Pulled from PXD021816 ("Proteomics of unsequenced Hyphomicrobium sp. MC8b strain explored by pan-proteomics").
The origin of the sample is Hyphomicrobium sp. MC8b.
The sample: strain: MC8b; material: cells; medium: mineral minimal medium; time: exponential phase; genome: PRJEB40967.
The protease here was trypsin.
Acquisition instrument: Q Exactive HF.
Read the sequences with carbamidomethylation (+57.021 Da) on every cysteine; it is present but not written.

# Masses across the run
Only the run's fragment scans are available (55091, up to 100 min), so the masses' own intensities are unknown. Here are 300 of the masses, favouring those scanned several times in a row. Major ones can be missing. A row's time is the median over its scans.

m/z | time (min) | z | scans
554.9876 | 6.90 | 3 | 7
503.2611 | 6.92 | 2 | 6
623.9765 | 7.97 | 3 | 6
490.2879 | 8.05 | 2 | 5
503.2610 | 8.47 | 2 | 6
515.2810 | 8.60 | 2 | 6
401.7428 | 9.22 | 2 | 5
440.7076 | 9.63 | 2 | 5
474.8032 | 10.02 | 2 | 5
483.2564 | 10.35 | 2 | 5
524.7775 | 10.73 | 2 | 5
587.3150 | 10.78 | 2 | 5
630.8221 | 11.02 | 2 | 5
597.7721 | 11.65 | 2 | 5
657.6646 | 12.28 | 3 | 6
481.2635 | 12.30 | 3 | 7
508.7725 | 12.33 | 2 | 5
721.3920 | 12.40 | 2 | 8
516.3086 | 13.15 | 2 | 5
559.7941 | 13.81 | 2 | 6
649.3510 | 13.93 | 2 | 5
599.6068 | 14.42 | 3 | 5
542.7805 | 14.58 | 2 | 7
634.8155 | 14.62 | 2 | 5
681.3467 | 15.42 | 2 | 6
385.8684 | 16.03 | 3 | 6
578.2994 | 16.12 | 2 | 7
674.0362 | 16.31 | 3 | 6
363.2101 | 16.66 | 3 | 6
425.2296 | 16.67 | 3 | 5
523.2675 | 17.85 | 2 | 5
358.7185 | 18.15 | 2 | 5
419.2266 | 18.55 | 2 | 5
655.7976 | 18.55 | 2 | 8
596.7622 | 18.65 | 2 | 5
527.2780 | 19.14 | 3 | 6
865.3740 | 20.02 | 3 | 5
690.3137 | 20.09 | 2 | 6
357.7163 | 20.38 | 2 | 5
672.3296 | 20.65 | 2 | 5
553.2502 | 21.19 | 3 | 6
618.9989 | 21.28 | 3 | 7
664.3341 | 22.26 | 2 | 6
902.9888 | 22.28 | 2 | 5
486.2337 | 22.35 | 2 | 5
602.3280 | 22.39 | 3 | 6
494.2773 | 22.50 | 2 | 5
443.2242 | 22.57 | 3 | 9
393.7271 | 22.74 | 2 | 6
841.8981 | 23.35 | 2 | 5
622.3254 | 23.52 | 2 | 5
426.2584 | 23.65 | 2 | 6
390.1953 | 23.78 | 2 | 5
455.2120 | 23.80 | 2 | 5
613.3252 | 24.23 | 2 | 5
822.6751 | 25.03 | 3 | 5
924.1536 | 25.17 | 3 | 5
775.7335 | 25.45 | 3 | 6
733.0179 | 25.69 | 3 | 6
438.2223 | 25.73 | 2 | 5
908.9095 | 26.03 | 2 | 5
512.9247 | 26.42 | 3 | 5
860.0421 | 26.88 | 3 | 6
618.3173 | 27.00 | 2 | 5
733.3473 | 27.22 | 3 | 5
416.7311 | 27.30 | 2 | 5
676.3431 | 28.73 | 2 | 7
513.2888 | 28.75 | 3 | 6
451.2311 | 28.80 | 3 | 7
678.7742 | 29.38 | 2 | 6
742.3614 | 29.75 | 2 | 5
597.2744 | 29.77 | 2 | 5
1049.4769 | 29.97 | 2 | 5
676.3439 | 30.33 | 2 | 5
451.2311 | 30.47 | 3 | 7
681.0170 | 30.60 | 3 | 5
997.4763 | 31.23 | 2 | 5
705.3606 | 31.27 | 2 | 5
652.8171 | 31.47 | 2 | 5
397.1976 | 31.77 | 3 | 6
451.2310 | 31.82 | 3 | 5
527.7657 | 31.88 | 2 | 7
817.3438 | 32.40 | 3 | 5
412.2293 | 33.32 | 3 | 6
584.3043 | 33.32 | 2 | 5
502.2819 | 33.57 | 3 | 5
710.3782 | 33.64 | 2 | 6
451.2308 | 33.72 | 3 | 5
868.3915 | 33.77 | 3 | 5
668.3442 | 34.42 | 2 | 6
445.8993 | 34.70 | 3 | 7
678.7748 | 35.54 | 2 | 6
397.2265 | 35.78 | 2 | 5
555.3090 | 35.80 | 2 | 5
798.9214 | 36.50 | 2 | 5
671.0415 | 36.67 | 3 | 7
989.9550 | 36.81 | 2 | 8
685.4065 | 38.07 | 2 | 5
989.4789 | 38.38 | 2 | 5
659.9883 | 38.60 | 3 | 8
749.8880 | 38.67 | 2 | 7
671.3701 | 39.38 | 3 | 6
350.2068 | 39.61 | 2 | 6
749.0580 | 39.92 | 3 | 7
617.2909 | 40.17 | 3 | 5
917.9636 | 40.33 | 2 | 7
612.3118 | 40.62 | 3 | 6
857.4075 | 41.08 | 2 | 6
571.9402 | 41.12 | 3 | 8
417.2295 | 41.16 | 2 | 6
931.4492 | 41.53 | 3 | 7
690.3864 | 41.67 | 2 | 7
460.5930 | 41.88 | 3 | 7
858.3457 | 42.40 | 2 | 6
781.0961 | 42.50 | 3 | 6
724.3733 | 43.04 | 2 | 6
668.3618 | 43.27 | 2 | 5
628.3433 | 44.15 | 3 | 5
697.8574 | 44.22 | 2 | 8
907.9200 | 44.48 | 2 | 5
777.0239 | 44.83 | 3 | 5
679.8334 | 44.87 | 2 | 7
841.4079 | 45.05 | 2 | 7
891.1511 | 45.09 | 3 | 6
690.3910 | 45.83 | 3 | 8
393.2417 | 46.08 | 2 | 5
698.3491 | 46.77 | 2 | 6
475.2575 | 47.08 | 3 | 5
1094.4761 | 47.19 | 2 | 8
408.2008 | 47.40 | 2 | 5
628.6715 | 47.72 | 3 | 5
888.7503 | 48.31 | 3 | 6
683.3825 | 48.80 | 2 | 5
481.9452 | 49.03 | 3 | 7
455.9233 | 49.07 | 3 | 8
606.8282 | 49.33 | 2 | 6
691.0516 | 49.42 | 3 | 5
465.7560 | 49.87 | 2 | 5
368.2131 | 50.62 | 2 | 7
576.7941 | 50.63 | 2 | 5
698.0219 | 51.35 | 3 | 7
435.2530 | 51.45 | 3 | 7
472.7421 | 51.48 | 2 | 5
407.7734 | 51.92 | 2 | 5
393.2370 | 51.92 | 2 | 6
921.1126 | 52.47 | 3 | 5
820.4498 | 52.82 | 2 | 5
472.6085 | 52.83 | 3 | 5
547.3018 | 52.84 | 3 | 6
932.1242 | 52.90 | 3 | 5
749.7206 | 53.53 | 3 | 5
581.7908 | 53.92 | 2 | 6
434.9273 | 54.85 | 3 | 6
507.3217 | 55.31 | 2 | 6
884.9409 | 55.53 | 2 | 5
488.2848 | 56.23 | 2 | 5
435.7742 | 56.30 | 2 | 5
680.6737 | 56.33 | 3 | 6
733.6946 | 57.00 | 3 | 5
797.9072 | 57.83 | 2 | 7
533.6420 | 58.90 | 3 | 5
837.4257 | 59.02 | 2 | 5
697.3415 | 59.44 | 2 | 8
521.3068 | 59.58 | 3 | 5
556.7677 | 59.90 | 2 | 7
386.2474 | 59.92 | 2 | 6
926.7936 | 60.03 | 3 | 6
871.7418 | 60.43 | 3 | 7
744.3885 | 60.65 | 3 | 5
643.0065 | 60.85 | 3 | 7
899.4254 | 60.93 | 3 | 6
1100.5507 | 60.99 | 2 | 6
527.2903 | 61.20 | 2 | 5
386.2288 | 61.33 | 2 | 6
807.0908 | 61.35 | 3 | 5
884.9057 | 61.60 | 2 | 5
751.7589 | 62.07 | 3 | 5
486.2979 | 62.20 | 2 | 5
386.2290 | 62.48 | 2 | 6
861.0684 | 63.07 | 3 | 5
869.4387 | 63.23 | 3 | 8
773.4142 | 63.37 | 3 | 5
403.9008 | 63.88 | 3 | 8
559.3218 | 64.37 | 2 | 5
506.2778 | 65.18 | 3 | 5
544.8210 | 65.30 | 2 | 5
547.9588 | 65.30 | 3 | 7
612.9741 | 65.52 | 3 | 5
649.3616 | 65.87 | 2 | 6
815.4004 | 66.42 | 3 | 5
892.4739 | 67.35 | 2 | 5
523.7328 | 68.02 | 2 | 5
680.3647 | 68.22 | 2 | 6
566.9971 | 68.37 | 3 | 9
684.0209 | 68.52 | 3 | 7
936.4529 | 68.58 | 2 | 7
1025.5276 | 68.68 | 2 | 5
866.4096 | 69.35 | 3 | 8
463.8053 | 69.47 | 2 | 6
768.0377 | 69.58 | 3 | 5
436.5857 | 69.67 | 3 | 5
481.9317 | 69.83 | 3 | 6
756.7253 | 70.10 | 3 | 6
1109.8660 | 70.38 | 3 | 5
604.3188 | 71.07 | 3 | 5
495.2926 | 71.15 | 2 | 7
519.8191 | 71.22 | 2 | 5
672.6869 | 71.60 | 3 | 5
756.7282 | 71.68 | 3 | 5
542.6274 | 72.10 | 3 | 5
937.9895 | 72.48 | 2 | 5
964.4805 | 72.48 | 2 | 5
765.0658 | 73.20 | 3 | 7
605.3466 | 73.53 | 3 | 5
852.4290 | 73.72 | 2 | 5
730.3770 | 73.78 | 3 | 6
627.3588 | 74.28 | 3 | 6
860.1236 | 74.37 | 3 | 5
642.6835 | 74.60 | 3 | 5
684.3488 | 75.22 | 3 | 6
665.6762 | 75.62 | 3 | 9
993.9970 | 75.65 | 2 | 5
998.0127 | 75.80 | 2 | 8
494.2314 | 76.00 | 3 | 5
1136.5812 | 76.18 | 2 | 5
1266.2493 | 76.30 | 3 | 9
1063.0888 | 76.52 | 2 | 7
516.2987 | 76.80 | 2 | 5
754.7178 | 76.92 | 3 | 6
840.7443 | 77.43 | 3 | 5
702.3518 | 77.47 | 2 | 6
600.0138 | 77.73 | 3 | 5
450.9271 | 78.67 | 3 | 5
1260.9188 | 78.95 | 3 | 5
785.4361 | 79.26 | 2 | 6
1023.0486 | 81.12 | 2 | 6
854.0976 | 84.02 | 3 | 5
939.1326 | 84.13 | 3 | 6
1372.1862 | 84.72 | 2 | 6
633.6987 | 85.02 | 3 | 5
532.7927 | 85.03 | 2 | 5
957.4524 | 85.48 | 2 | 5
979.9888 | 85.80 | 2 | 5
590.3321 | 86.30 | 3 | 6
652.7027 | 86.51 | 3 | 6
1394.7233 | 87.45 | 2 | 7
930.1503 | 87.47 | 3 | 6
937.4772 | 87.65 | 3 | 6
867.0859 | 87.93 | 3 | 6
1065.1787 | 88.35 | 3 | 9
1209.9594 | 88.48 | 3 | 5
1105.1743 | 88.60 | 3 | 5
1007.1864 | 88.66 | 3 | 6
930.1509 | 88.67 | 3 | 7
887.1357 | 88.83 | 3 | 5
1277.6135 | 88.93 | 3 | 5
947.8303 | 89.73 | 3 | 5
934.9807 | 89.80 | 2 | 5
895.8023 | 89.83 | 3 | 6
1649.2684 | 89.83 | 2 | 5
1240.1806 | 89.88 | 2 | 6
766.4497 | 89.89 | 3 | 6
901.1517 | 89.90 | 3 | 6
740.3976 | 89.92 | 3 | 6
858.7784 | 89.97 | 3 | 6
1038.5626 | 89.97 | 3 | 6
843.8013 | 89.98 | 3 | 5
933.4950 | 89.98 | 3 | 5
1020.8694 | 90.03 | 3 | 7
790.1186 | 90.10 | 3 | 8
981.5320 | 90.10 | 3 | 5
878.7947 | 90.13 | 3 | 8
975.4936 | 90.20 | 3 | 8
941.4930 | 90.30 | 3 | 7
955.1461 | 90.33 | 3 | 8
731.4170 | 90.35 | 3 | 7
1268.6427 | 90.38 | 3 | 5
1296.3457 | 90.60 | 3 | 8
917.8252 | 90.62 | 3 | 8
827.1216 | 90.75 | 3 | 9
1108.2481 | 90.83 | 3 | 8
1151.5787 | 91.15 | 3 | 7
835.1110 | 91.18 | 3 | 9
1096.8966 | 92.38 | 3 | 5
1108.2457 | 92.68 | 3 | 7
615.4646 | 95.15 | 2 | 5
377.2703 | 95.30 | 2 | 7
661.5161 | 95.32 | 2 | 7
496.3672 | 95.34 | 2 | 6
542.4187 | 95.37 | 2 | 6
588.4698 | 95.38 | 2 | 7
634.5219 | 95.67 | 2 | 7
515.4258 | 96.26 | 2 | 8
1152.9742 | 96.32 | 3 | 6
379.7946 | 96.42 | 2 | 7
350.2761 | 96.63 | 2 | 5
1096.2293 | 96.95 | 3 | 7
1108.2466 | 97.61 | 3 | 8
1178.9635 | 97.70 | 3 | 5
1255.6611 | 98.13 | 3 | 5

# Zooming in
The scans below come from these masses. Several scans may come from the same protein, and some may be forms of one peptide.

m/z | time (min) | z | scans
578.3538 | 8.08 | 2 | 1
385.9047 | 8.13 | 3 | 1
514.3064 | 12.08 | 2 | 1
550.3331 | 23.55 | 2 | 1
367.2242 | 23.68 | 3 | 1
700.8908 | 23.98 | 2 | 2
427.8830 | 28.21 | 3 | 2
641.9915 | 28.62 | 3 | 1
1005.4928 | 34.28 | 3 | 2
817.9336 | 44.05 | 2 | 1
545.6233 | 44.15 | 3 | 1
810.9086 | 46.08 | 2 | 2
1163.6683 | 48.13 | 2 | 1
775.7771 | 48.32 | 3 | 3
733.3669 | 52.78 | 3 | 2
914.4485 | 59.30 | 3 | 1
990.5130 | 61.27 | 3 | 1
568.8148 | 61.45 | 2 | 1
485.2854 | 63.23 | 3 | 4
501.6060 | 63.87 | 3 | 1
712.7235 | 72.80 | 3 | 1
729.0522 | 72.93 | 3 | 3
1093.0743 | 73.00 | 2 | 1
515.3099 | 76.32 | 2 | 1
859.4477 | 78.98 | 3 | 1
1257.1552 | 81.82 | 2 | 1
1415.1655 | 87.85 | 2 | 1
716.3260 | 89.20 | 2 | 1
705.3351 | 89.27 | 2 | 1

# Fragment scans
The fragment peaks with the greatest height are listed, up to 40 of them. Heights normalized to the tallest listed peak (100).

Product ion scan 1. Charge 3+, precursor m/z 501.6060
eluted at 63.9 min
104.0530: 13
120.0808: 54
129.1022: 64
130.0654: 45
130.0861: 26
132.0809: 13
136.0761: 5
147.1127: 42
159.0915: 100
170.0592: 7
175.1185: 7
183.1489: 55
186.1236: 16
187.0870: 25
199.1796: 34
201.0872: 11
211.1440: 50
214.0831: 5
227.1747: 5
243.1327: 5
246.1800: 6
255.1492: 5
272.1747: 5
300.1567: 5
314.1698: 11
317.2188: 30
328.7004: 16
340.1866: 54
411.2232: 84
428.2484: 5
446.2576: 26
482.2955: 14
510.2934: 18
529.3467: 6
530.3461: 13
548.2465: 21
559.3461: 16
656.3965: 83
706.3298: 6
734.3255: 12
Assigned peaks: 147.1127 y1, 246.1800 y2, 317.2188 y3, 446.2576 y4, 559.3461 y5, 656.3965 y6, 328.7004 y6++, 186.1236 b2, 548.2465 b6, 734.3255 b7, 129.1022 y1-H2O, 130.0861 y1-NH3, 428.2484 y4-H2O, 706.3298 a7, 183.1489 internal LP-CO, 201.0872 internal EA, 211.1440 internal LP, 243.1327 internal LE, 300.1567 internal EAV, 314.1698 internal LEA, 340.1866 internal PLE, 411.2232 internal PLEA, 510.2934 internal PLEAV, 104.0530 immonium M, 159.0915 immonium W
Call: GKGSSMWLPLEAVK
Match confidence: 0.99
Source protein: Phosphate acyltransferase (plsX, A0A1I7NE80, Hyphomicrobium facile)

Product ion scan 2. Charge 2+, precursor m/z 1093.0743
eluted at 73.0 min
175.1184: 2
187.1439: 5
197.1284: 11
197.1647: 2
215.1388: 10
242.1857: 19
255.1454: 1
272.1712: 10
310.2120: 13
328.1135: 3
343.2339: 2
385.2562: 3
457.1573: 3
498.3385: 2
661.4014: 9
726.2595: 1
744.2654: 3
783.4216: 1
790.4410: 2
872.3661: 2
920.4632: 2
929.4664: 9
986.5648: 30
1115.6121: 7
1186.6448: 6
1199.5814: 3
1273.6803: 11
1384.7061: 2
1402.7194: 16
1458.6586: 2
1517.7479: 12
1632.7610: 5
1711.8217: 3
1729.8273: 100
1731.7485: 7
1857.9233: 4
Assigned peaks: 175.1184 y1, 272.1712 y2, 385.2562 y3, 498.3385 y4, 661.4014 y5, 790.4410 y6, 986.5648 y8, 1115.6121 y9, 1186.6448 y10, 1273.6803 y11, 1402.7194 y12, 1517.7479 y13, 1632.7610 y14, 1729.8273 y15, 1857.9233 y16, 929.4664 y16++, 215.1388 b2, 783.4216 b7, 1199.5814 b11, 255.1454 y2-NH3, 1384.7061 y12-H2O, 1711.8217 y15-H2O, 920.4632 y16-H2O++, 197.1284 b2-H2O, 310.2120 b3-H2O, 187.1439 a2, 242.1857 internal IK, 328.1135 internal PDD, 343.2339 internal TIK, 457.1573 internal PDDE
Call: ITIKPDDESAEPVEYLIPR
Match confidence: 0.99

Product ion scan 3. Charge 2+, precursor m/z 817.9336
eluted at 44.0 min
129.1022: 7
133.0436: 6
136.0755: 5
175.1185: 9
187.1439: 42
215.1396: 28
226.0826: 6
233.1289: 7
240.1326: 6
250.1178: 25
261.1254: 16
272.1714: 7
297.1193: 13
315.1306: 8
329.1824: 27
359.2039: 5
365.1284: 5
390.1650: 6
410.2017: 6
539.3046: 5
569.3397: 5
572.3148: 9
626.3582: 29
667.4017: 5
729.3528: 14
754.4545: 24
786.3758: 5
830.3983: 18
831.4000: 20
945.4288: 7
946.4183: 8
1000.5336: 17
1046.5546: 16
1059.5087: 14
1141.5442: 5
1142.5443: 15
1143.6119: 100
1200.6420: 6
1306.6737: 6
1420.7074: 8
Assigned peaks: 175.1185 y1, 272.1714 y2, 359.2039 y3, 569.3397 y5, 626.3582 y6, 754.4545 y7, 1046.5546 y9, 1143.6119 y10, 572.3148 y10++, 1306.6737 y11, 1420.7074 y12, 215.1396 b2, 329.1824 b3, 187.1439 a2, 390.1650 internal PYE, 136.0755 immonium Y
Call: TLNYPYEKGPLSPR
Match confidence: 0.99
Source protein: NADH-quinone oxidoreductase subunit I (nuoI, N0BBG2, Hyphomicrobium denitrificans)

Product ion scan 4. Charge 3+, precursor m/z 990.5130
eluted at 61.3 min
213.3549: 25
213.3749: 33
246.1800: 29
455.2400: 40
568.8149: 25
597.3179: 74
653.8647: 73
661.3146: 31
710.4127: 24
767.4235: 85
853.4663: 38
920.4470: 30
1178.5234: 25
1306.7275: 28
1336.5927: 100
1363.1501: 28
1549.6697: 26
Assigned peaks: 246.1800 y2, 661.3146 y6, 920.4470 y8, 1178.5234 y10, 1336.5927 y12, 455.2400 b4, 853.4663 b7, 568.8149 b10++, 597.3179 b11++, 1306.7275 b12, 653.8647 b12++, 710.4127 b13++, 767.4235 b14++
Call: AVFHIERPSVGLLNVGTEEMKGNEDVK as its M+1 isotope
Match confidence: 0.90
Source protein: Phosphate acyltransferase (plsX, A0A1I7NE80, Hyphomicrobium facile)

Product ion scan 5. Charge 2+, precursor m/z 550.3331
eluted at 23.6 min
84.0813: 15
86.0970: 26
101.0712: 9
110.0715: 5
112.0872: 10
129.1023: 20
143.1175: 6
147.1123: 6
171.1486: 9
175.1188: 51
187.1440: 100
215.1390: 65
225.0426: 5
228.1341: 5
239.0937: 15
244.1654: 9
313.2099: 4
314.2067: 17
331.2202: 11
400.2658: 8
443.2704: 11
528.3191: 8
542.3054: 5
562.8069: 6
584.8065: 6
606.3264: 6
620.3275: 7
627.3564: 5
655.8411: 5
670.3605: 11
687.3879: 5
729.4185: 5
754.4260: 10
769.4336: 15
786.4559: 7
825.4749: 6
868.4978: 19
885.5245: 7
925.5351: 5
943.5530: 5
Assigned peaks: 175.1188 y1, 331.2202 y2, 687.3879 y5, 786.4559 y6, 885.5245 y7, 443.2704 y7++, 215.1390 b2, 314.2067 b3, 925.5351 b8, 313.2099 y2-H2O, 542.3054 y4-NH3, 670.3605 y5-NH3, 868.4978 y7-NH3, 187.1440 a2, 228.1341 internal VQ, 86.0970 immonium L/I, 101.0712 immonium Q, 112.0872 immonium R-NH3
Call: TIVVQVERR
Match confidence: 0.99
Source protein: Small ribosomal subunit protein uS17 (rpsQ, A0A1I7NCU6, Hyphomicrobium facile)

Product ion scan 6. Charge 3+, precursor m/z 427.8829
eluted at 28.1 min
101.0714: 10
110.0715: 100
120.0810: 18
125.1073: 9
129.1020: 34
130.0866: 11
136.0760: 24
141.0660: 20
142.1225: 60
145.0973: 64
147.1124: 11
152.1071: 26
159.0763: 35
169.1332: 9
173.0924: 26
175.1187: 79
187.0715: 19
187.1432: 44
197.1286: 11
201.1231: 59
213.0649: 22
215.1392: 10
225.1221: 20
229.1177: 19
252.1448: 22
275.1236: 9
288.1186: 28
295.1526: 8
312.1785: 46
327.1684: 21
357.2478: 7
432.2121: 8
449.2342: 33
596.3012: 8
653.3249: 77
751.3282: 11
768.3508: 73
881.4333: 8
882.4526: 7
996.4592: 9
Assigned peaks: 175.1187 y1, 312.1785 y2, 449.2342 y3, 225.1221 y3++, 596.3012 y4, 653.3249 y5, 327.1684 y5++, 768.3508 y6, 881.4333 y7, 996.4592 y8, 215.1392 b2, 295.1526 y2-NH3, 432.2121 y3-NH3, 751.3282 y6-NH3, 197.1286 b2-H2O, 187.1432 a2, 145.0973 internal TA-CO, 159.0763 internal AD-CO, 173.0924 internal TA, 187.0715 internal AD, 201.1231 internal DI-CO, 229.1177 internal DI, 275.1236 internal HH, 288.1186 internal TAD, 110.0715 immonium H, 120.0810 immonium F
Call: LTADIDGFHHR
Match confidence: 0.99
Source protein: a variant or close relative of Phosphate acyltransferase (plsX, A0A1I7NE80, Hyphomicrobium facile)

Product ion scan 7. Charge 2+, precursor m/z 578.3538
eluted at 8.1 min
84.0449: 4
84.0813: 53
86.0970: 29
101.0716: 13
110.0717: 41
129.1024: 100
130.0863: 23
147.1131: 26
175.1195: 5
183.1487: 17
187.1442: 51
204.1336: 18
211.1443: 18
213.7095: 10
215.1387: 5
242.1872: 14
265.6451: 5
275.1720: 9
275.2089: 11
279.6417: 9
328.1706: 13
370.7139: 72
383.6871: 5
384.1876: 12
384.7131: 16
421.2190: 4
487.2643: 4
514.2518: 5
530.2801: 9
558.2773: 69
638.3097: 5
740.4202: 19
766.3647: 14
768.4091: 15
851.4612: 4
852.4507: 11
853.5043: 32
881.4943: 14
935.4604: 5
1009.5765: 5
Assigned peaks: 147.1131 y1, 275.2089 y2, 421.2190 b3, 558.2773 b4, 279.6417 b4++, 328.1706 b5++, 768.4091 b6, 384.7131 b6++, 881.4943 b7, 1009.5765 b8, 129.1024 y1-H2O, 130.0863 y1-NH3, 638.3097 b5-NH3, 530.2801 a4, 740.4202 a6, 853.5043 a7, 84.0813 immonium K-NH3, 86.0970 immonium L/I, 110.0717 immonium H
Call: RYTHPLLKK
Match confidence: 0.98
Source protein: Small ribosomal subunit protein uS17 (rpsQ, A0A1I7NCU6, Hyphomicrobium facile)

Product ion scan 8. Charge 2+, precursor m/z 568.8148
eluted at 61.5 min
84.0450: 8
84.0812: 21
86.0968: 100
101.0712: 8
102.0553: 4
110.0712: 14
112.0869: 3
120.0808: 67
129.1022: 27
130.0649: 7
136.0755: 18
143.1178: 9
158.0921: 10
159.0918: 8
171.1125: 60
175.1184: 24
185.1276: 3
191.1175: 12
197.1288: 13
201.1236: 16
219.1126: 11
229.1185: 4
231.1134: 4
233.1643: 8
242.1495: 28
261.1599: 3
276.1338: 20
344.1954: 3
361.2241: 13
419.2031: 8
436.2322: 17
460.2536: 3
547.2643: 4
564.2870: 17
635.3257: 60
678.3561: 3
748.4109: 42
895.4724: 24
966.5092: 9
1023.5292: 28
Assigned peaks: 175.1184 y1, 436.2322 y4, 564.2870 y5, 635.3257 y6, 748.4109 y7, 895.4724 y8, 966.5092 y9, 1023.5292 y10, 171.1125 b2, 242.1495 b3, 158.0921 y1-NH3, 419.2031 y4-NH3, 547.2643 y5-NH3, 143.1178 a2, 185.1276 internal LA, 191.1175 internal AF-CO, 219.1126 internal AF, 233.1643 internal FL-CO, 261.1599 internal FL, 276.1338 internal GAF, 460.2536 internal FLAQ, 84.0450 immonium Q-NH3, 86.0968 immonium L/I, 101.0712 immonium Q, 112.0869 immonium R-NH3, 120.0808 immonium F
Call: IGAFLAQGGFR
Match confidence: 0.99
Source protein: Phosphate acyltransferase (plsX, A0A1I7NE80, Hyphomicrobium facile)

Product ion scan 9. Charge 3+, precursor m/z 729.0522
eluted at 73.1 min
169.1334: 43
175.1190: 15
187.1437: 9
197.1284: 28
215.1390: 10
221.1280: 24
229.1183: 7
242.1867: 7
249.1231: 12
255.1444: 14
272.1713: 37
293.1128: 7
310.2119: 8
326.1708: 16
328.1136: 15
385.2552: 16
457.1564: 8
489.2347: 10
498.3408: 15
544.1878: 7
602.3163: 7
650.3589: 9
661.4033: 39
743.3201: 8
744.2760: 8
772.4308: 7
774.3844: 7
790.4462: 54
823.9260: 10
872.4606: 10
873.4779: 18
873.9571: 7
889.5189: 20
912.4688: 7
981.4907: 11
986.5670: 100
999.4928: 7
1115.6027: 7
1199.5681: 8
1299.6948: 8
Same neutral mass as scan 2, in a different charge state and at about the same time. Shared peaks include scan 2's y1, y2, y3, y4, y5, y6, y8 and y9.
Assigned peaks: 175.1190 y1, 272.1713 y2, 385.2552 y3, 498.3408 y4, 661.4033 y5, 790.4462 y6, 889.5189 y7, 986.5670 y8, 1115.6027 y9, 215.1390 b2, 912.4688 b8, 999.4928 b9, 1199.5681 b11, 255.1444 y2-NH3, 772.4308 y6-H2O, 197.1284 b2-H2O, 310.2119 b3-H2O, 981.4907 b9-H2O, 187.1437 a2, 229.1183 internal VE, 242.1867 internal IK, 293.1128 internal EY, 326.1708 internal EPV, 328.1136 internal PDD, 457.1564 internal PDDE, 489.2347 internal PVEY, 544.1878 internal PDDES, 602.3163 internal PVEYL
Call: ITIKPDDESAEPVEYLIPR
Match confidence: 0.99

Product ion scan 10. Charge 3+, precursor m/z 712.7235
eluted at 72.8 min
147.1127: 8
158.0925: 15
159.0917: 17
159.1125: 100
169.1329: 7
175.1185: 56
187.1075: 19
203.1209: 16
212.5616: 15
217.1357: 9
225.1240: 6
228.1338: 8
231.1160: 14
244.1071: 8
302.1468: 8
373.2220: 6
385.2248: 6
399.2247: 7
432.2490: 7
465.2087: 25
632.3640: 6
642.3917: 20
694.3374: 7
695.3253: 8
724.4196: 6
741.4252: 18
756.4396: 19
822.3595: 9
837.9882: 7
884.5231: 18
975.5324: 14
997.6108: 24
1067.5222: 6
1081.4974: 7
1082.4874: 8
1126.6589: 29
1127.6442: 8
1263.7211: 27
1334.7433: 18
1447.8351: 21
Assigned peaks: 175.1185 y1, 432.2490 y4, 642.3917 y6, 756.4396 y7, 884.5231 y8, 997.6108 y9, 1126.6589 y10, 1263.7211 y11, 632.3640 y11++, 1334.7433 y12, 1447.8351 y13, 724.4196 y13++, 837.9882 y16++, 975.5324 y19++, 187.1075 b2, 158.0925 y1-NH3, 159.1125 a2, 228.1338 internal AGV
Call: SVSGMAGVLAHEIKNPLSGIR
Match confidence: 0.99
Source protein: histidine kinase (SAMN04488557_4018, A0A1I7NWE8, Hyphomicrobium facile)

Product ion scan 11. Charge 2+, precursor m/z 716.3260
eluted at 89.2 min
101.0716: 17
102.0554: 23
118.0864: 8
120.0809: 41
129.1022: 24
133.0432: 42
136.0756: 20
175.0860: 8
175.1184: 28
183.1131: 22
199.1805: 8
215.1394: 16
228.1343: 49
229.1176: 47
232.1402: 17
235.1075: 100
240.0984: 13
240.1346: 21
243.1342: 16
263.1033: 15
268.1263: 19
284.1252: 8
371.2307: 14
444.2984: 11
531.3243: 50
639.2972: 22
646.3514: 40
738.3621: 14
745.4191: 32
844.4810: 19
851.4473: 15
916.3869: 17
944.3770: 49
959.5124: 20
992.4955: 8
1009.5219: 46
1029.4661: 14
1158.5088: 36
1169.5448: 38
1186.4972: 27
Assigned peaks: 118.0864 y1, 639.2972 y5, 738.3621 y6, 851.4473 y7, 1009.5219 y9, 1169.5448 y10, 263.1033 b2, 1186.4972 b10, 228.1343 y2-H2O, 229.1176 y2-NH3, 992.4955 y9-NH3, 235.1075 a2, 1158.5088 a10, 371.2307 internal GTLV, 101.0716 immonium Q, 102.0554 immonium E, 120.0809 immonium F, 133.0432 immonium C(cam)
Call: DFCGTLVELEQV + a sodium ion in place of a proton (+21.982 Da) (site open)
Match confidence: 0.90
Source protein: methylmalonyl-CoA epimerase (SAMN04488557_2051, A0A1I7NG25, Hyphomicrobium facile)

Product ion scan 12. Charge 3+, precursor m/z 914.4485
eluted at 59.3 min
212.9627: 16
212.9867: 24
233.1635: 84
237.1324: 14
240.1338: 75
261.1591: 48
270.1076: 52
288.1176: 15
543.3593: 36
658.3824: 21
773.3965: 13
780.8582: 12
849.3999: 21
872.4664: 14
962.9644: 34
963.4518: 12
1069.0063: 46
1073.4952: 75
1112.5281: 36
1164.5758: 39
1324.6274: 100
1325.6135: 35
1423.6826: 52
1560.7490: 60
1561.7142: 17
Assigned peaks: 543.3593 y5, 658.3824 y6, 872.4664 y8, 1164.5758 y10, 1324.6274 y11, 1423.6826 y12, 1560.7490 y13, 849.3999 y14++, 962.9644 y17++, 1069.0063 y19++, 1112.5281 y20++, 261.1591 b2, 780.8582 b14-NH3++, 233.1635 a2, 237.1324 internal HV, 270.1076 internal PDG
Call: FLEKSPDGGIHHVCYEVDDIIAAR
Match confidence: 0.99
Source protein: methylmalonyl-CoA epimerase (SAMN04488557_2051, A0A1I7NG25, Hyphomicrobium facile)

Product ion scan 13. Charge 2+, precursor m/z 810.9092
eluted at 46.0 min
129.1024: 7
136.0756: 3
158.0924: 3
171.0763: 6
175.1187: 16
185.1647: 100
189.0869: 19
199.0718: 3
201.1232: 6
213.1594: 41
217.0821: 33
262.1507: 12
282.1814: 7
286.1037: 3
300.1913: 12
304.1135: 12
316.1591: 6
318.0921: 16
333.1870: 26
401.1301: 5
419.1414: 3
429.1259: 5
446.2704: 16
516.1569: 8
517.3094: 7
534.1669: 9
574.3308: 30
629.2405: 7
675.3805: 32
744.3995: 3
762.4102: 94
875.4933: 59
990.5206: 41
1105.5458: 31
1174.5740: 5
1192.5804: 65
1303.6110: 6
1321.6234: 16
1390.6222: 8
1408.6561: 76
Assigned peaks: no ion series assigned
Call: none found

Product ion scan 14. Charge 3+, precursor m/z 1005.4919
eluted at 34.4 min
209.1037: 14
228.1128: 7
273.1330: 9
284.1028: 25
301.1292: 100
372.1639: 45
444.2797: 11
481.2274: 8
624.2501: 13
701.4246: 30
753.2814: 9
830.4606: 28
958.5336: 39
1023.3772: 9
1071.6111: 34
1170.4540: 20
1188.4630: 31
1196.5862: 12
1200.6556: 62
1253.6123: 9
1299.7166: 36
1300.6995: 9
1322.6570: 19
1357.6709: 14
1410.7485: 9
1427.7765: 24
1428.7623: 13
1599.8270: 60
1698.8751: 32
Assigned peaks: 444.2797 y4, 701.4246 y6, 830.4606 y7, 1253.6123 y22++, 1357.6709 y24++, 301.1292 b2, 372.1639 b3, 624.2501 b5, 753.2814 b6, 273.1330 a2
Call: YHAHDEQNSFKVGDQVSIEETRPISK
Match confidence: 0.90
Source protein: Small ribosomal subunit protein uS17 (rpsQ, A0A1I7NCU6, Hyphomicrobium facile)

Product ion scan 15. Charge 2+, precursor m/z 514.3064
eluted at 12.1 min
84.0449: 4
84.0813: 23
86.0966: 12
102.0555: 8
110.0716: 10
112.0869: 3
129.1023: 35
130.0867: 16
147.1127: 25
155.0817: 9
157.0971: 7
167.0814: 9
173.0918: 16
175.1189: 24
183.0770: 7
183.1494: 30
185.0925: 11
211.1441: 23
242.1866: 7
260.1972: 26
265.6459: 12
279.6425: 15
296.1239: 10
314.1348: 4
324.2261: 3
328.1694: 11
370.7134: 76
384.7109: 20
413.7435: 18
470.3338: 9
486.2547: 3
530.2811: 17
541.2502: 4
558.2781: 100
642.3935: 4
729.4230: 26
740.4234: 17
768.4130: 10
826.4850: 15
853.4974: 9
Relative to scan 7, the neutral mass is about 128.09 Da lighter. Recurring here: scan 7's b4, b4++, b5++, b6, b6++ and y1.
Assigned peaks: 147.1127 y1, 260.1972 y2, 470.3338 y4, 558.2781 b4, 279.6425 b4++, 328.1694 b5++, 768.4130 b6, 384.7109 b6++, 129.1023 y1-H2O, 130.0867 y1-NH3, 242.1866 y2-H2O, 853.4974 y7-H2O, 541.2502 b4-NH3, 530.2811 a4, 740.4234 a6, 324.2261 internal PLL, 84.0813 immonium K-NH3, 86.0966 immonium L/I, 110.0716 immonium H, 112.0869 immonium R-NH3
Call: RYTHPLLK
Match confidence: 0.60
Runners-up: anything else (0.40)
Source protein: Small ribosomal subunit protein uS17 (rpsQ, A0A1I7NCU6, Hyphomicrobium facile), if the peptide is right

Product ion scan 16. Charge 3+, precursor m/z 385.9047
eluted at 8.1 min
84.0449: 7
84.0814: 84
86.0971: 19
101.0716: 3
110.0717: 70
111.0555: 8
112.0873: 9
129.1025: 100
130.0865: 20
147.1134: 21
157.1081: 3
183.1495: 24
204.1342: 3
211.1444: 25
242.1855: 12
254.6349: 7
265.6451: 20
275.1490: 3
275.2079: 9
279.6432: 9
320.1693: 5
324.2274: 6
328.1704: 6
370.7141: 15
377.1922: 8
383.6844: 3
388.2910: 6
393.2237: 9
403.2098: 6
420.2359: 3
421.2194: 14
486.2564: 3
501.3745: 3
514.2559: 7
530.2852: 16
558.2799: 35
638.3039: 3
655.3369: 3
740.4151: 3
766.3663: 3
Same neutral mass as scan 7, in a different charge state and at about the same time. Recurring here: scan 7's b3, b4, b4++, b5++, y1 and y2.
Assigned peaks: 147.1134 y1, 275.2079 y2, 388.2910 y3, 501.3745 y4, 320.1693 b2, 421.2194 b3, 558.2799 b4, 279.6432 b4++, 655.3369 b5, 328.1704 b5++, 129.1025 y1-H2O, 130.0865 y1-NH3, 403.2098 b3-H2O, 638.3039 b5-NH3, 393.2237 a3, 530.2852 a4, 324.2274 internal PLL, 84.0814 immonium K-NH3, 86.0971 immonium L/I, 110.0717 immonium H, 112.0873 immonium R-NH3
Call: RYTHPLLKK
Match confidence: 0.99
Source protein: Small ribosomal subunit protein uS17 (rpsQ, A0A1I7NCU6, Hyphomicrobium facile)

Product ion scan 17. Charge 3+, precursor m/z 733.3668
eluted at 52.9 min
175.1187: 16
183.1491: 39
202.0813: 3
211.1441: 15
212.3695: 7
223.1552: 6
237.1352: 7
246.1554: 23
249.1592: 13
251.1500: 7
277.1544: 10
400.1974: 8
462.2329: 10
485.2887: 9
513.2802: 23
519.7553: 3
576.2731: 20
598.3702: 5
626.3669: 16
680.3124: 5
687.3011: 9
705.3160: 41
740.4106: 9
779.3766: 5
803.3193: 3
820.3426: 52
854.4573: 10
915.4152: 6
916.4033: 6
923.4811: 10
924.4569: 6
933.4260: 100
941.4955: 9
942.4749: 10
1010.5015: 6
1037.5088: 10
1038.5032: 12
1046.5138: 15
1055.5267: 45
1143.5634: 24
Assigned peaks: 175.1187 y1, 246.1554 y2, 462.2329 y4, 576.2731 y5, 705.3160 y6, 820.3426 y7, 933.4260 y8, 1046.5138 y9, 1143.5634 y10, 277.1544 b2, 513.2802 b4, 626.3669 b5, 740.4106 b6, 854.4573 b7, 1055.5267 b9, 687.3011 y6-H2O, 803.3193 y7-NH3, 915.4152 y8-H2O, 916.4033 y8-NH3, 923.4811 b8-H2O, 924.4569 b8-NH3, 1037.5088 b9-H2O, 1038.5032 b9-NH3, 519.7553 b9-NH3++, 249.1592 a2, 485.2887 a4, 598.3702 a5, 183.1491 internal PI-CO, 202.0813 internal NS, 211.1441 internal PI, 223.1552 internal HI-CO, 237.1352 internal VH, 251.1500 internal HI, 400.1974 internal YVH
Call: IYVHINNSNPILDENSEAR
Match confidence: 0.99
Source protein: Coenzyme PQQ synthesis protein B (pqqB, A0A1I7NW01, Hyphomicrobium facile)

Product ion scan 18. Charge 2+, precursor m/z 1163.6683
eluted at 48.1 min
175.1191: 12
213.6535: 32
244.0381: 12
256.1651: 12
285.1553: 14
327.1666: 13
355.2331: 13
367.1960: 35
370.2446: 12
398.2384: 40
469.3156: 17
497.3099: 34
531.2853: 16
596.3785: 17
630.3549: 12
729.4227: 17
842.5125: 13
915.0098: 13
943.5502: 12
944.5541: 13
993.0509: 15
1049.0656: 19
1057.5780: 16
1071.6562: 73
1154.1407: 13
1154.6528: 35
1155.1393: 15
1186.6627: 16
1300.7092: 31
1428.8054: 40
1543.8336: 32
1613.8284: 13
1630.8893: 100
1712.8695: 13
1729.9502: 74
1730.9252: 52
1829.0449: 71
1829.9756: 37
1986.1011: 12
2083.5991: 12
Assigned peaks: 175.1191 y1, 531.2853 y4, 630.3549 y5, 729.4227 y6, 842.5125 y7, 943.5502 y8, 1071.6562 y9, 1186.6627 y10, 1300.7092 y11, 1428.8054 y12, 1543.8336 y13, 1630.8893 y14, 1729.9502 y15, 1829.0449 y16, 915.0098 y16++, 993.0509 y18++, 398.2384 b4, 497.3099 b5, 596.3785 b6, 1613.8284 y14-NH3, 370.2446 a4, 469.3156 a5, 1154.1407 precursor-H2O++, 1154.6528 precursor-NH3++, 256.1651 internal GVV, 285.1553 internal QGV, 355.2331 internal GVVV, 944.5541 y8 M+1
Call: VLQGVVVSDKNDKTIVVQVER as its M+1 isotope
Match confidence: 0.99
Source protein: Small ribosomal subunit protein uS17 (rpsQ, A0A1I7NCU6, Hyphomicrobium facile)

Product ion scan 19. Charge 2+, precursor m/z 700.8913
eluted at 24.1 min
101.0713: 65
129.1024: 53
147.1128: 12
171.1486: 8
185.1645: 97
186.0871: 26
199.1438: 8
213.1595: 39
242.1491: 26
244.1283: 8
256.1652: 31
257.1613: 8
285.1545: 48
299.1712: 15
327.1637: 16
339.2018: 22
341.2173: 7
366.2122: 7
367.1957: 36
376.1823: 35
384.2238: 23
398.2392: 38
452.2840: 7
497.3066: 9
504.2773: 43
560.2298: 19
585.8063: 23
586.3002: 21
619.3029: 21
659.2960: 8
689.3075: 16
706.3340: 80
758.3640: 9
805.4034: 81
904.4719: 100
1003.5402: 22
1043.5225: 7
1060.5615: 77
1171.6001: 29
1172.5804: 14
Assigned peaks: 147.1128 y1, 376.1823 y3, 504.2773 y4, 619.3029 y5, 706.3340 y6, 805.4034 y7, 904.4719 y8, 1003.5402 y9, 1060.5615 y10, 213.1595 b2, 341.2173 b3, 398.2392 b4, 497.3066 b5, 129.1024 y1-H2O, 244.1283 y2-H2O, 689.3075 y6-NH3, 1171.6001 y11-NH3, 585.8063 y11-H2O++, 586.3002 y11-NH3++, 185.1645 a2, 171.1486 internal VV-CO, 186.0871 internal QG, 199.1438 internal VV, 242.1491 internal LQ, 256.1652 internal GVV, 285.1545 internal QGV, 299.1712 internal LQG, 384.2238 internal QGVV, 101.0713 immonium Q
Call: VLQGVVVSDKNDK
Match confidence: 0.99
Source protein: Small ribosomal subunit protein uS17 (rpsQ, A0A1I7NCU6, Hyphomicrobium facile)

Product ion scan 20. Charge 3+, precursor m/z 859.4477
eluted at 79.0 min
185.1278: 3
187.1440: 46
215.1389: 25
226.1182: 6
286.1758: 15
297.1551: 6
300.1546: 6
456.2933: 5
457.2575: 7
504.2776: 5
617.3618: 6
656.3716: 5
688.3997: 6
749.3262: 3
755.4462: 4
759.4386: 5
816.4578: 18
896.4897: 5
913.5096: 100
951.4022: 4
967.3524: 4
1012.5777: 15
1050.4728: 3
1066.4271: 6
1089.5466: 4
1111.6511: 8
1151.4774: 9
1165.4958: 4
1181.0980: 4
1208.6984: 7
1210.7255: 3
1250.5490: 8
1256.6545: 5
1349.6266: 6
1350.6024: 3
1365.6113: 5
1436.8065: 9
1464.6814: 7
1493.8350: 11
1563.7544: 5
Assigned peaks: 504.2776 y4, 617.3618 y5, 688.3997 y6, 759.4386 y7, 816.4578 y8, 913.5096 y9, 457.2575 y9++, 1012.5777 y10, 1111.6511 y11, 1210.7255 y12, 1436.8065 y14, 1493.8350 y15, 1181.0980 y24++, 215.1389 b2, 286.1758 b3, 1365.6113 b14, 1464.6814 b15, 1563.7544 b16, 896.4897 y9-NH3, 187.1440 a2, 185.1278 internal IA, 226.1182 internal PGA, 297.1551 internal PGAA, 300.1546 internal ALD
Call: TIALDAMGGDHGPEVVVPGAALSLER as its M+1 isotope
Match confidence: 0.99
Source protein: Phosphate acyltransferase (plsX, A0A1I7NE80, Hyphomicrobium facile)

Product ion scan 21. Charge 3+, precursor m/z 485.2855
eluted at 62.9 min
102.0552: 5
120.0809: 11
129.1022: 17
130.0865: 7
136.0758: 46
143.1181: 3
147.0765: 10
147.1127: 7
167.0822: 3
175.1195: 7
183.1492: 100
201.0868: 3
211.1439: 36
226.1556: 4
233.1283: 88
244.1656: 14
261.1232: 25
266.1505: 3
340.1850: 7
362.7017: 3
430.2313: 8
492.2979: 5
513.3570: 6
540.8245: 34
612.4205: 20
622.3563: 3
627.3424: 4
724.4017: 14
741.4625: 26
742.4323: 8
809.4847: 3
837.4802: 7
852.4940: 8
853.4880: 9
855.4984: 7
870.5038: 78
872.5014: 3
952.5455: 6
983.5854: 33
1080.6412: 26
Assigned peaks: 147.1127 y1, 244.1656 y2, 612.4205 y5, 741.4625 y6, 870.5038 y7, 983.5854 y8, 492.2979 y8++, 1080.6412 y9, 540.8245 y9++, 622.3563 y10++, 211.1439 b2, 129.1022 y1-H2O, 130.0865 y1-NH3, 226.1556 y2-H2O, 852.4940 y7-H2O, 183.1492 a2, 233.1283 internal PY-CO, 261.1232 internal PY, 340.1850 internal PIE, 724.4017 internal PIEEVR, 102.0552 immonium E, 136.0758 immonium Y
Call: LPYPIEEVRLPK
Match confidence: 0.99

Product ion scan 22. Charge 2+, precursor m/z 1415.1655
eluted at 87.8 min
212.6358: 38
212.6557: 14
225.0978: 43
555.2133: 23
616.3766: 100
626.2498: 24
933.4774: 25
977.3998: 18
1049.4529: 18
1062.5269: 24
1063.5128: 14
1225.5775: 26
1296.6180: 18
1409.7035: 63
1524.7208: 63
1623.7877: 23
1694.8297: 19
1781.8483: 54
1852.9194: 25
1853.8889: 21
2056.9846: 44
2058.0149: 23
Assigned peaks: 616.3766 y6, 933.4774 y9, 1062.5269 y10, 1225.5775 y11, 1296.6180 y12, 1409.7035 y13, 1524.7208 y14, 1623.7877 y15, 1694.8297 y16, 1781.8483 y17, 1852.9194 y18, 2056.9846 y20, 225.0978 b2, 555.2133 b6, 626.2498 b7, 977.3998 b10
Call: SHGGTDAFGFASAVDLAYEMADSGLIAR
Match confidence: 0.99
Source protein: Phosphate acyltransferase (plsX, A0A1I7NE80, Hyphomicrobium facile)

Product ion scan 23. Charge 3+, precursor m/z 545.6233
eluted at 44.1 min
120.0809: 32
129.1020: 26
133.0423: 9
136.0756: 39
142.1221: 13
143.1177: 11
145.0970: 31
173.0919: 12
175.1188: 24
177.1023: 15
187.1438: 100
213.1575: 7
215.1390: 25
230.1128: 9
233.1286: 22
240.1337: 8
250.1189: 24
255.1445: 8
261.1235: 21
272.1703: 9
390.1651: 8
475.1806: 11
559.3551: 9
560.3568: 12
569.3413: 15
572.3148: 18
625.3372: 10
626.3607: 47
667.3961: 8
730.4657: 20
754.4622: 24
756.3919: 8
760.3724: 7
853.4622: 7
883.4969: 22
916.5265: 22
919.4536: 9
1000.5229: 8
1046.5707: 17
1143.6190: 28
The same neutral mass as scan 3, at another charge and at about the same time. Shared peaks include that scan's y1, y2, y5, y6, y7, y9, y10 and y10++.
Assigned peaks: 175.1188 y1, 272.1703 y2, 569.3413 y5, 626.3607 y6, 754.4622 y7, 883.4969 y8, 1046.5707 y9, 1143.6190 y10, 572.3148 y10++, 215.1390 b2, 255.1445 y2-NH3, 187.1438 a2, 233.1286 internal YP-CO, 261.1235 internal YP, 390.1651 internal PYE, 136.0756 immonium Y
Call: TLNYPYEKGPLSPR
Match confidence: 0.99
Source protein: NADH-quinone oxidoreductase subunit I (nuoI, N0BBG2, Hyphomicrobium denitrificans)

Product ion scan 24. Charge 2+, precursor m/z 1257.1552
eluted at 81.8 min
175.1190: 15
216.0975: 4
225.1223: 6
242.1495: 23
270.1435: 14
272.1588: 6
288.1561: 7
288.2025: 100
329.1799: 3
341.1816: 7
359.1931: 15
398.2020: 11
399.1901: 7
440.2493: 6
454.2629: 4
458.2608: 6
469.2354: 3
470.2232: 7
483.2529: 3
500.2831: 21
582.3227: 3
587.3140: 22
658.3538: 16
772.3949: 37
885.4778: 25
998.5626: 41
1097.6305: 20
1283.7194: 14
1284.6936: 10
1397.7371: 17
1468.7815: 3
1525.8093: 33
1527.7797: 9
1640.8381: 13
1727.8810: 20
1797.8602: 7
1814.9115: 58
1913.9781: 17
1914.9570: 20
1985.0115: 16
Assigned peaks: 175.1190 y1, 288.2025 y2, 500.2831 y4, 587.3140 y5, 658.3538 y6, 772.3949 y7, 885.4778 y8, 998.5626 y9, 1097.6305 y10, 1283.7194 y11, 1397.7371 y12, 1727.8810 y16, 1814.9115 y17, 1913.9781 y18, 1985.0115 y19, 242.1495 b2, 329.1799 b3, 483.2529 y4-NH3, 1797.8602 y17-NH3, 225.1223 b2-NH3, 398.2020 b4-H2O, 399.1901 b4-NH3, 582.3227 b6-H2O, 216.0975 internal QS, 270.1435 internal SSL-H2O, 272.1588 internal SLA, 288.1561 internal SSL, 359.1931 internal SSLA
Call: LQSSLAVSADGSNWVLLNASPDIR
Match confidence: 0.99
Source protein: Coenzyme PQQ synthesis protein B (pqqB, A0A1I7NW01, Hyphomicrobium facile)

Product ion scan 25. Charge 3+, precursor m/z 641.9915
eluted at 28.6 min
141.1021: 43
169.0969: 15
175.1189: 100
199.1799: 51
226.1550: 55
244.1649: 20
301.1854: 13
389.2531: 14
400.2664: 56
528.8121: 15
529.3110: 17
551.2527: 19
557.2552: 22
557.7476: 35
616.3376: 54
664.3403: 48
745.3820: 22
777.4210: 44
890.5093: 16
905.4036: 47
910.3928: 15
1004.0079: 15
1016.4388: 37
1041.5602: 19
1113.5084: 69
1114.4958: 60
Assigned peaks: 175.1189 y1, 400.2664 y3, 529.3110 y4, 616.3376 y5, 745.3820 y6, 664.3403 b7, 777.4210 b8, 890.5093 b9, 1016.4388 y8-H2O, 199.1799 a2, 226.1550 internal PK
Call: IIADHGGIIECESEPKR
Match confidence: 0.99
Source protein: histidine kinase (SAMN04488557_4018, A0A1I7NWE8, Hyphomicrobium facile)

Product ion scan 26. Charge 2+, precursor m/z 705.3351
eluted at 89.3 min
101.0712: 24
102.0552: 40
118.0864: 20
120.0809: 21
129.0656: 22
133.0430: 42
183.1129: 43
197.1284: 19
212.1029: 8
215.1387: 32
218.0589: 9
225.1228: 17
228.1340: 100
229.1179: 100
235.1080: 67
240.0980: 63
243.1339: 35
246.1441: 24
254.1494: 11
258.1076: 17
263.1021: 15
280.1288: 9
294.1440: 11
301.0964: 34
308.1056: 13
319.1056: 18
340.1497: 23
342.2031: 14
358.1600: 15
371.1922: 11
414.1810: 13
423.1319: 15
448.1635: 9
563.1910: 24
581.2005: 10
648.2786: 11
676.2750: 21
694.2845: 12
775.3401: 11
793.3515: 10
Assigned peaks: 118.0864 y1, 246.1441 y2, 263.1021 b2, 423.1319 b3, 581.2005 b5, 694.2845 b6, 793.3515 b7, 228.1340 y2-H2O, 229.1179 y2-NH3, 358.1600 y3-NH3, 563.1910 b5-H2O, 676.2750 b6-H2O, 775.3401 b7-H2O, 235.1080 a2, 301.0964 internal CGT-H2O, 319.1056 internal CGT, 342.2031 internal LVE, 371.1922 internal LEQ, 101.0712 immonium Q, 102.0552 immonium E, 120.0809 immonium F, 133.0430 immonium C(cam)
Call: DFCGTLVELEQV
Match confidence: 0.99
Source protein: methylmalonyl-CoA epimerase (SAMN04488557_2051, A0A1I7NG25, Hyphomicrobium facile)

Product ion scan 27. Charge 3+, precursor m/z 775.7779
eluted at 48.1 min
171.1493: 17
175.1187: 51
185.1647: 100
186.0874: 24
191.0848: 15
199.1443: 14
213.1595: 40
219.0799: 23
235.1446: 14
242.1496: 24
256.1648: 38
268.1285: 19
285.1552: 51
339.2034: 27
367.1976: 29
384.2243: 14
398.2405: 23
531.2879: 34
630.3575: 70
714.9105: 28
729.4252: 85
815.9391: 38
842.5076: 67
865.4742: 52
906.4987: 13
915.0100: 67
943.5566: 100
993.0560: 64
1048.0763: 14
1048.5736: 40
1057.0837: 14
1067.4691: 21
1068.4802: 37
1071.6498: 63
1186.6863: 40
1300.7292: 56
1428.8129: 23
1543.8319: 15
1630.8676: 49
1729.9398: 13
Compared with scan 19, the neutral mass is about 924.54 Da heavier. The peaks in common include scan 19's b2 and b4. Shifted by that mass: that scan's y1 to 1071.6498 (y9 here), y3 to 1300.7292 (y11 here), y4 to 1428.8129 (y12 here), y5 to 1543.8319 (y13 here), y6 to 1630.8676 (y14 here).
Assigned peaks: 175.1187 y1, 531.2879 y4, 630.3575 y5, 729.4252 y6, 842.5076 y7, 943.5566 y8, 1071.6498 y9, 1186.6863 y10, 1300.7292 y11, 1428.8129 y12, 714.9105 y12++, 1543.8319 y13, 1630.8676 y14, 815.9391 y14++, 1729.9398 y15, 865.4742 y15++, 915.0100 y16++, 993.0560 y18++, 1057.0837 y19++, 213.1595 b2, 398.2405 b4, 906.4987 y16-NH3++, 1048.0763 y19-H2O++, 1048.5736 y19-NH3++, 185.1647 a2, 171.1493 internal VV-CO, 186.0874 internal QG, 199.1443 internal VV, 242.1496 internal LQ, 256.1648 internal GVV, 285.1552 internal QGV, 384.2243 internal QGVV
Call: VLQGVVVSDKNDKTIVVQVER
Match confidence: 0.99
Source protein: Small ribosomal subunit protein uS17 (rpsQ, A0A1I7NCU6, Hyphomicrobium facile)

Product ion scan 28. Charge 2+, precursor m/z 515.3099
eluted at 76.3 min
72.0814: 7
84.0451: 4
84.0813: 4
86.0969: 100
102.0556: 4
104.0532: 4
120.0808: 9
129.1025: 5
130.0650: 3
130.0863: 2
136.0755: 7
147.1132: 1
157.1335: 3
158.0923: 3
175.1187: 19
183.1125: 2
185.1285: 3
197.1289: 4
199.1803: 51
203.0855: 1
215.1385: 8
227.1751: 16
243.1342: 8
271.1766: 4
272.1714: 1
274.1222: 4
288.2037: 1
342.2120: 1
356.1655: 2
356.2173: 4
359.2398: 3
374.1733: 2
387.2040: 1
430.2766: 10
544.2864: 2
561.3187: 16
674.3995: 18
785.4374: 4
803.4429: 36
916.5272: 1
Assigned peaks: 175.1187 y1, 288.2037 y2, 359.2398 y3, 430.2766 y4, 561.3187 y5, 674.3995 y6, 803.4429 y7, 916.5272 y8, 227.1751 b2, 356.2173 b3, 158.0923 y1-NH3, 271.1766 y2-NH3, 342.2120 y3-NH3, 544.2864 y5-NH3, 785.4374 y7-H2O, 199.1803 a2, 157.1335 internal AL-CO, 185.1285 internal AL, 203.0855 internal MA, 215.1385 internal IE-CO, 243.1342 internal IE, 274.1222 internal MAA, 356.1655 internal EIM-H2O, 374.1733 internal EIM, 387.2040 internal IMAA, 84.0451 immonium E-H2O, 86.0969 immonium L/I, 102.0556 immonium E, 104.0532 immonium M
Call: LIEIMAALR
Match confidence: 0.99
Source protein: Nucleoside triphosphate pyrophosphohydrolase (mazG, N0B422, Hyphomicrobium denitrificans)

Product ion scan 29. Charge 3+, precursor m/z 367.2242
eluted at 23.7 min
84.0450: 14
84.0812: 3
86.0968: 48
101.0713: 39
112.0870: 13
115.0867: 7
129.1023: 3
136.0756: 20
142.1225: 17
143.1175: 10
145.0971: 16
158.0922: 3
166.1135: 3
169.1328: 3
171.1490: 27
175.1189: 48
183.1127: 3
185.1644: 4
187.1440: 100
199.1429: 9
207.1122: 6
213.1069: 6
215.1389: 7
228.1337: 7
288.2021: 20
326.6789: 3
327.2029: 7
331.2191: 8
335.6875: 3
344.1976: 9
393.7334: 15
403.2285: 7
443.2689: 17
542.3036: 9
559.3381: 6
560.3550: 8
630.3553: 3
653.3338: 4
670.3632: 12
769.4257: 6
Same neutral mass as scan 5, at another charge and at about the same time. Recurring here: scan 5's b2, y1, y2 and y7++.
Assigned peaks: 175.1189 y1, 331.2191 y2, 166.1135 y2++, 559.3381 y4, 344.1976 y5++, 393.7334 y6++, 443.2689 y7++, 215.1389 b2, 158.0922 y1-NH3, 542.3036 y4-NH3, 670.3632 y5-NH3, 335.6875 y5-NH3++, 769.4257 y6-NH3, 187.1440 a2, 171.1490 internal VV-CO, 199.1429 internal VV, 228.1337 internal VQ, 327.2029 internal VVQ, 84.0450 immonium E-H2O, 86.0968 immonium L/I, 101.0713 immonium Q, 112.0870 immonium R-NH3
Call: TIVVQVERR
Match confidence: 0.99
Source protein: Small ribosomal subunit protein uS17 (rpsQ, A0A1I7NCU6, Hyphomicrobium facile)

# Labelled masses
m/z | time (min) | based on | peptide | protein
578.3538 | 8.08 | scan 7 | RYTHPLLKK | rpsQ
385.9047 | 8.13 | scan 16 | RYTHPLLKK | rpsQ
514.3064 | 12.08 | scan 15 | RYTHPLLK (uncertain) | rpsQ, if the peptide is right
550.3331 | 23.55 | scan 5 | TIVVQVERR | rpsQ
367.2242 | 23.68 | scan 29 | TIVVQVERR | rpsQ
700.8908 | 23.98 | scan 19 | VLQGVVVSDKNDK | rpsQ
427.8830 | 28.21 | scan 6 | LTADIDGFHHR | a variant or close relative of plsX
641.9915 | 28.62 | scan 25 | IIADHGGIIECESEPKR | histidine kinase (A0A1I7NWE8)
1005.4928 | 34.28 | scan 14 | YHAHDEQNSFKVGDQVSIEETRPISK | rpsQ
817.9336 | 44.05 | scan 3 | TLNYPYEKGPLSPR | nuoI
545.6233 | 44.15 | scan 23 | TLNYPYEKGPLSPR | nuoI
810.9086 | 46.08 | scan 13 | unlabelled | -
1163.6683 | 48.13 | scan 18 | VLQGVVVSDKNDKTIVVQVER as its M+1 isotope | rpsQ
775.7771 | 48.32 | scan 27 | VLQGVVVSDKNDKTIVVQVER | rpsQ
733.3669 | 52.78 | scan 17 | IYVHINNSNPILDENSEAR | pqqB
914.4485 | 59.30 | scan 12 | FLEKSPDGGIHHVCYEVDDIIAAR | methylmalonyl-CoA epimerase (A0A1I7NG25)
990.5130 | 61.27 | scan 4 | AVFHIERPSVGLLNVGTEEMKGNEDVK as its M+1 isotope | plsX
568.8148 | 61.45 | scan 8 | IGAFLAQGGFR | plsX
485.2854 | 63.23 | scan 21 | LPYPIEEVRLPK | -
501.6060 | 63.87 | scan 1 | GKGSSMWLPLEAVK | plsX
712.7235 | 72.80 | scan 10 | SVSGMAGVLAHEIKNPLSGIR | histidine kinase (A0A1I7NWE8)
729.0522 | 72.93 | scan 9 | ITIKPDDESAEPVEYLIPR | -
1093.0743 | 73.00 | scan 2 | ITIKPDDESAEPVEYLIPR | -
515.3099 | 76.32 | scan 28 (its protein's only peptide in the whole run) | LIEIMAALR | mazG (rests on one peptide)
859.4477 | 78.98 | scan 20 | TIALDAMGGDHGPEVVVPGAALSLER as its M+1 isotope | plsX
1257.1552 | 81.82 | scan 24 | LQSSLAVSADGSNWVLLNASPDIR | pqqB
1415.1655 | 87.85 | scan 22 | SHGGTDAFGFASAVDLAYEMADSGLIAR | plsX
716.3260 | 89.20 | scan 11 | DFCGTLVELEQV and a sodium ion in place of a proton (+21.982 Da), position not fixed by the fragments | methylmalonyl-CoA epimerase (A0A1I7NG25)
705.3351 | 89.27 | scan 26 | DFCGTLVELEQV | methylmalonyl-CoA epimerase (A0A1I7NG25)

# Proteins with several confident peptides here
- Scans 1, 4, 6, 8, 20 and 22: 6 peptides of Phosphate acyltransferase (plsX, A0A1I7NE80, Hyphomicrobium facile) or of its close relatives.
- Scans 5, 7, 14, 16, 18, 19, 27 and 29: 5 peptides of Small ribosomal subunit protein uS17 (rpsQ, A0A1I7NCU6, Hyphomicrobium facile). These scans cover residues 5-34 and 42-67 of its 76 residues. Scan 15 may belong here too.
- Scans 10 and 25: 2 peptides of histidine kinase (SAMN04488557_4018, A0A1I7NWE8, Hyphomicrobium facile). These scans cover residues 149-169 and 349-365 of its 388 residues.
- Scans 11, 12 and 26: 2 peptides of methylmalonyl-CoA epimerase (SAMN04488557_2051, A0A1I7NG25, Hyphomicrobium facile). These scans cover residues 68-91 and 123-134 of its 134 residues.
- Scans 17 and 24: 2 peptides of Coenzyme PQQ synthesis protein B (pqqB, A0A1I7NW01, Hyphomicrobium facile). These scans cover residues 38-61 and 273-291 of its 310 residues.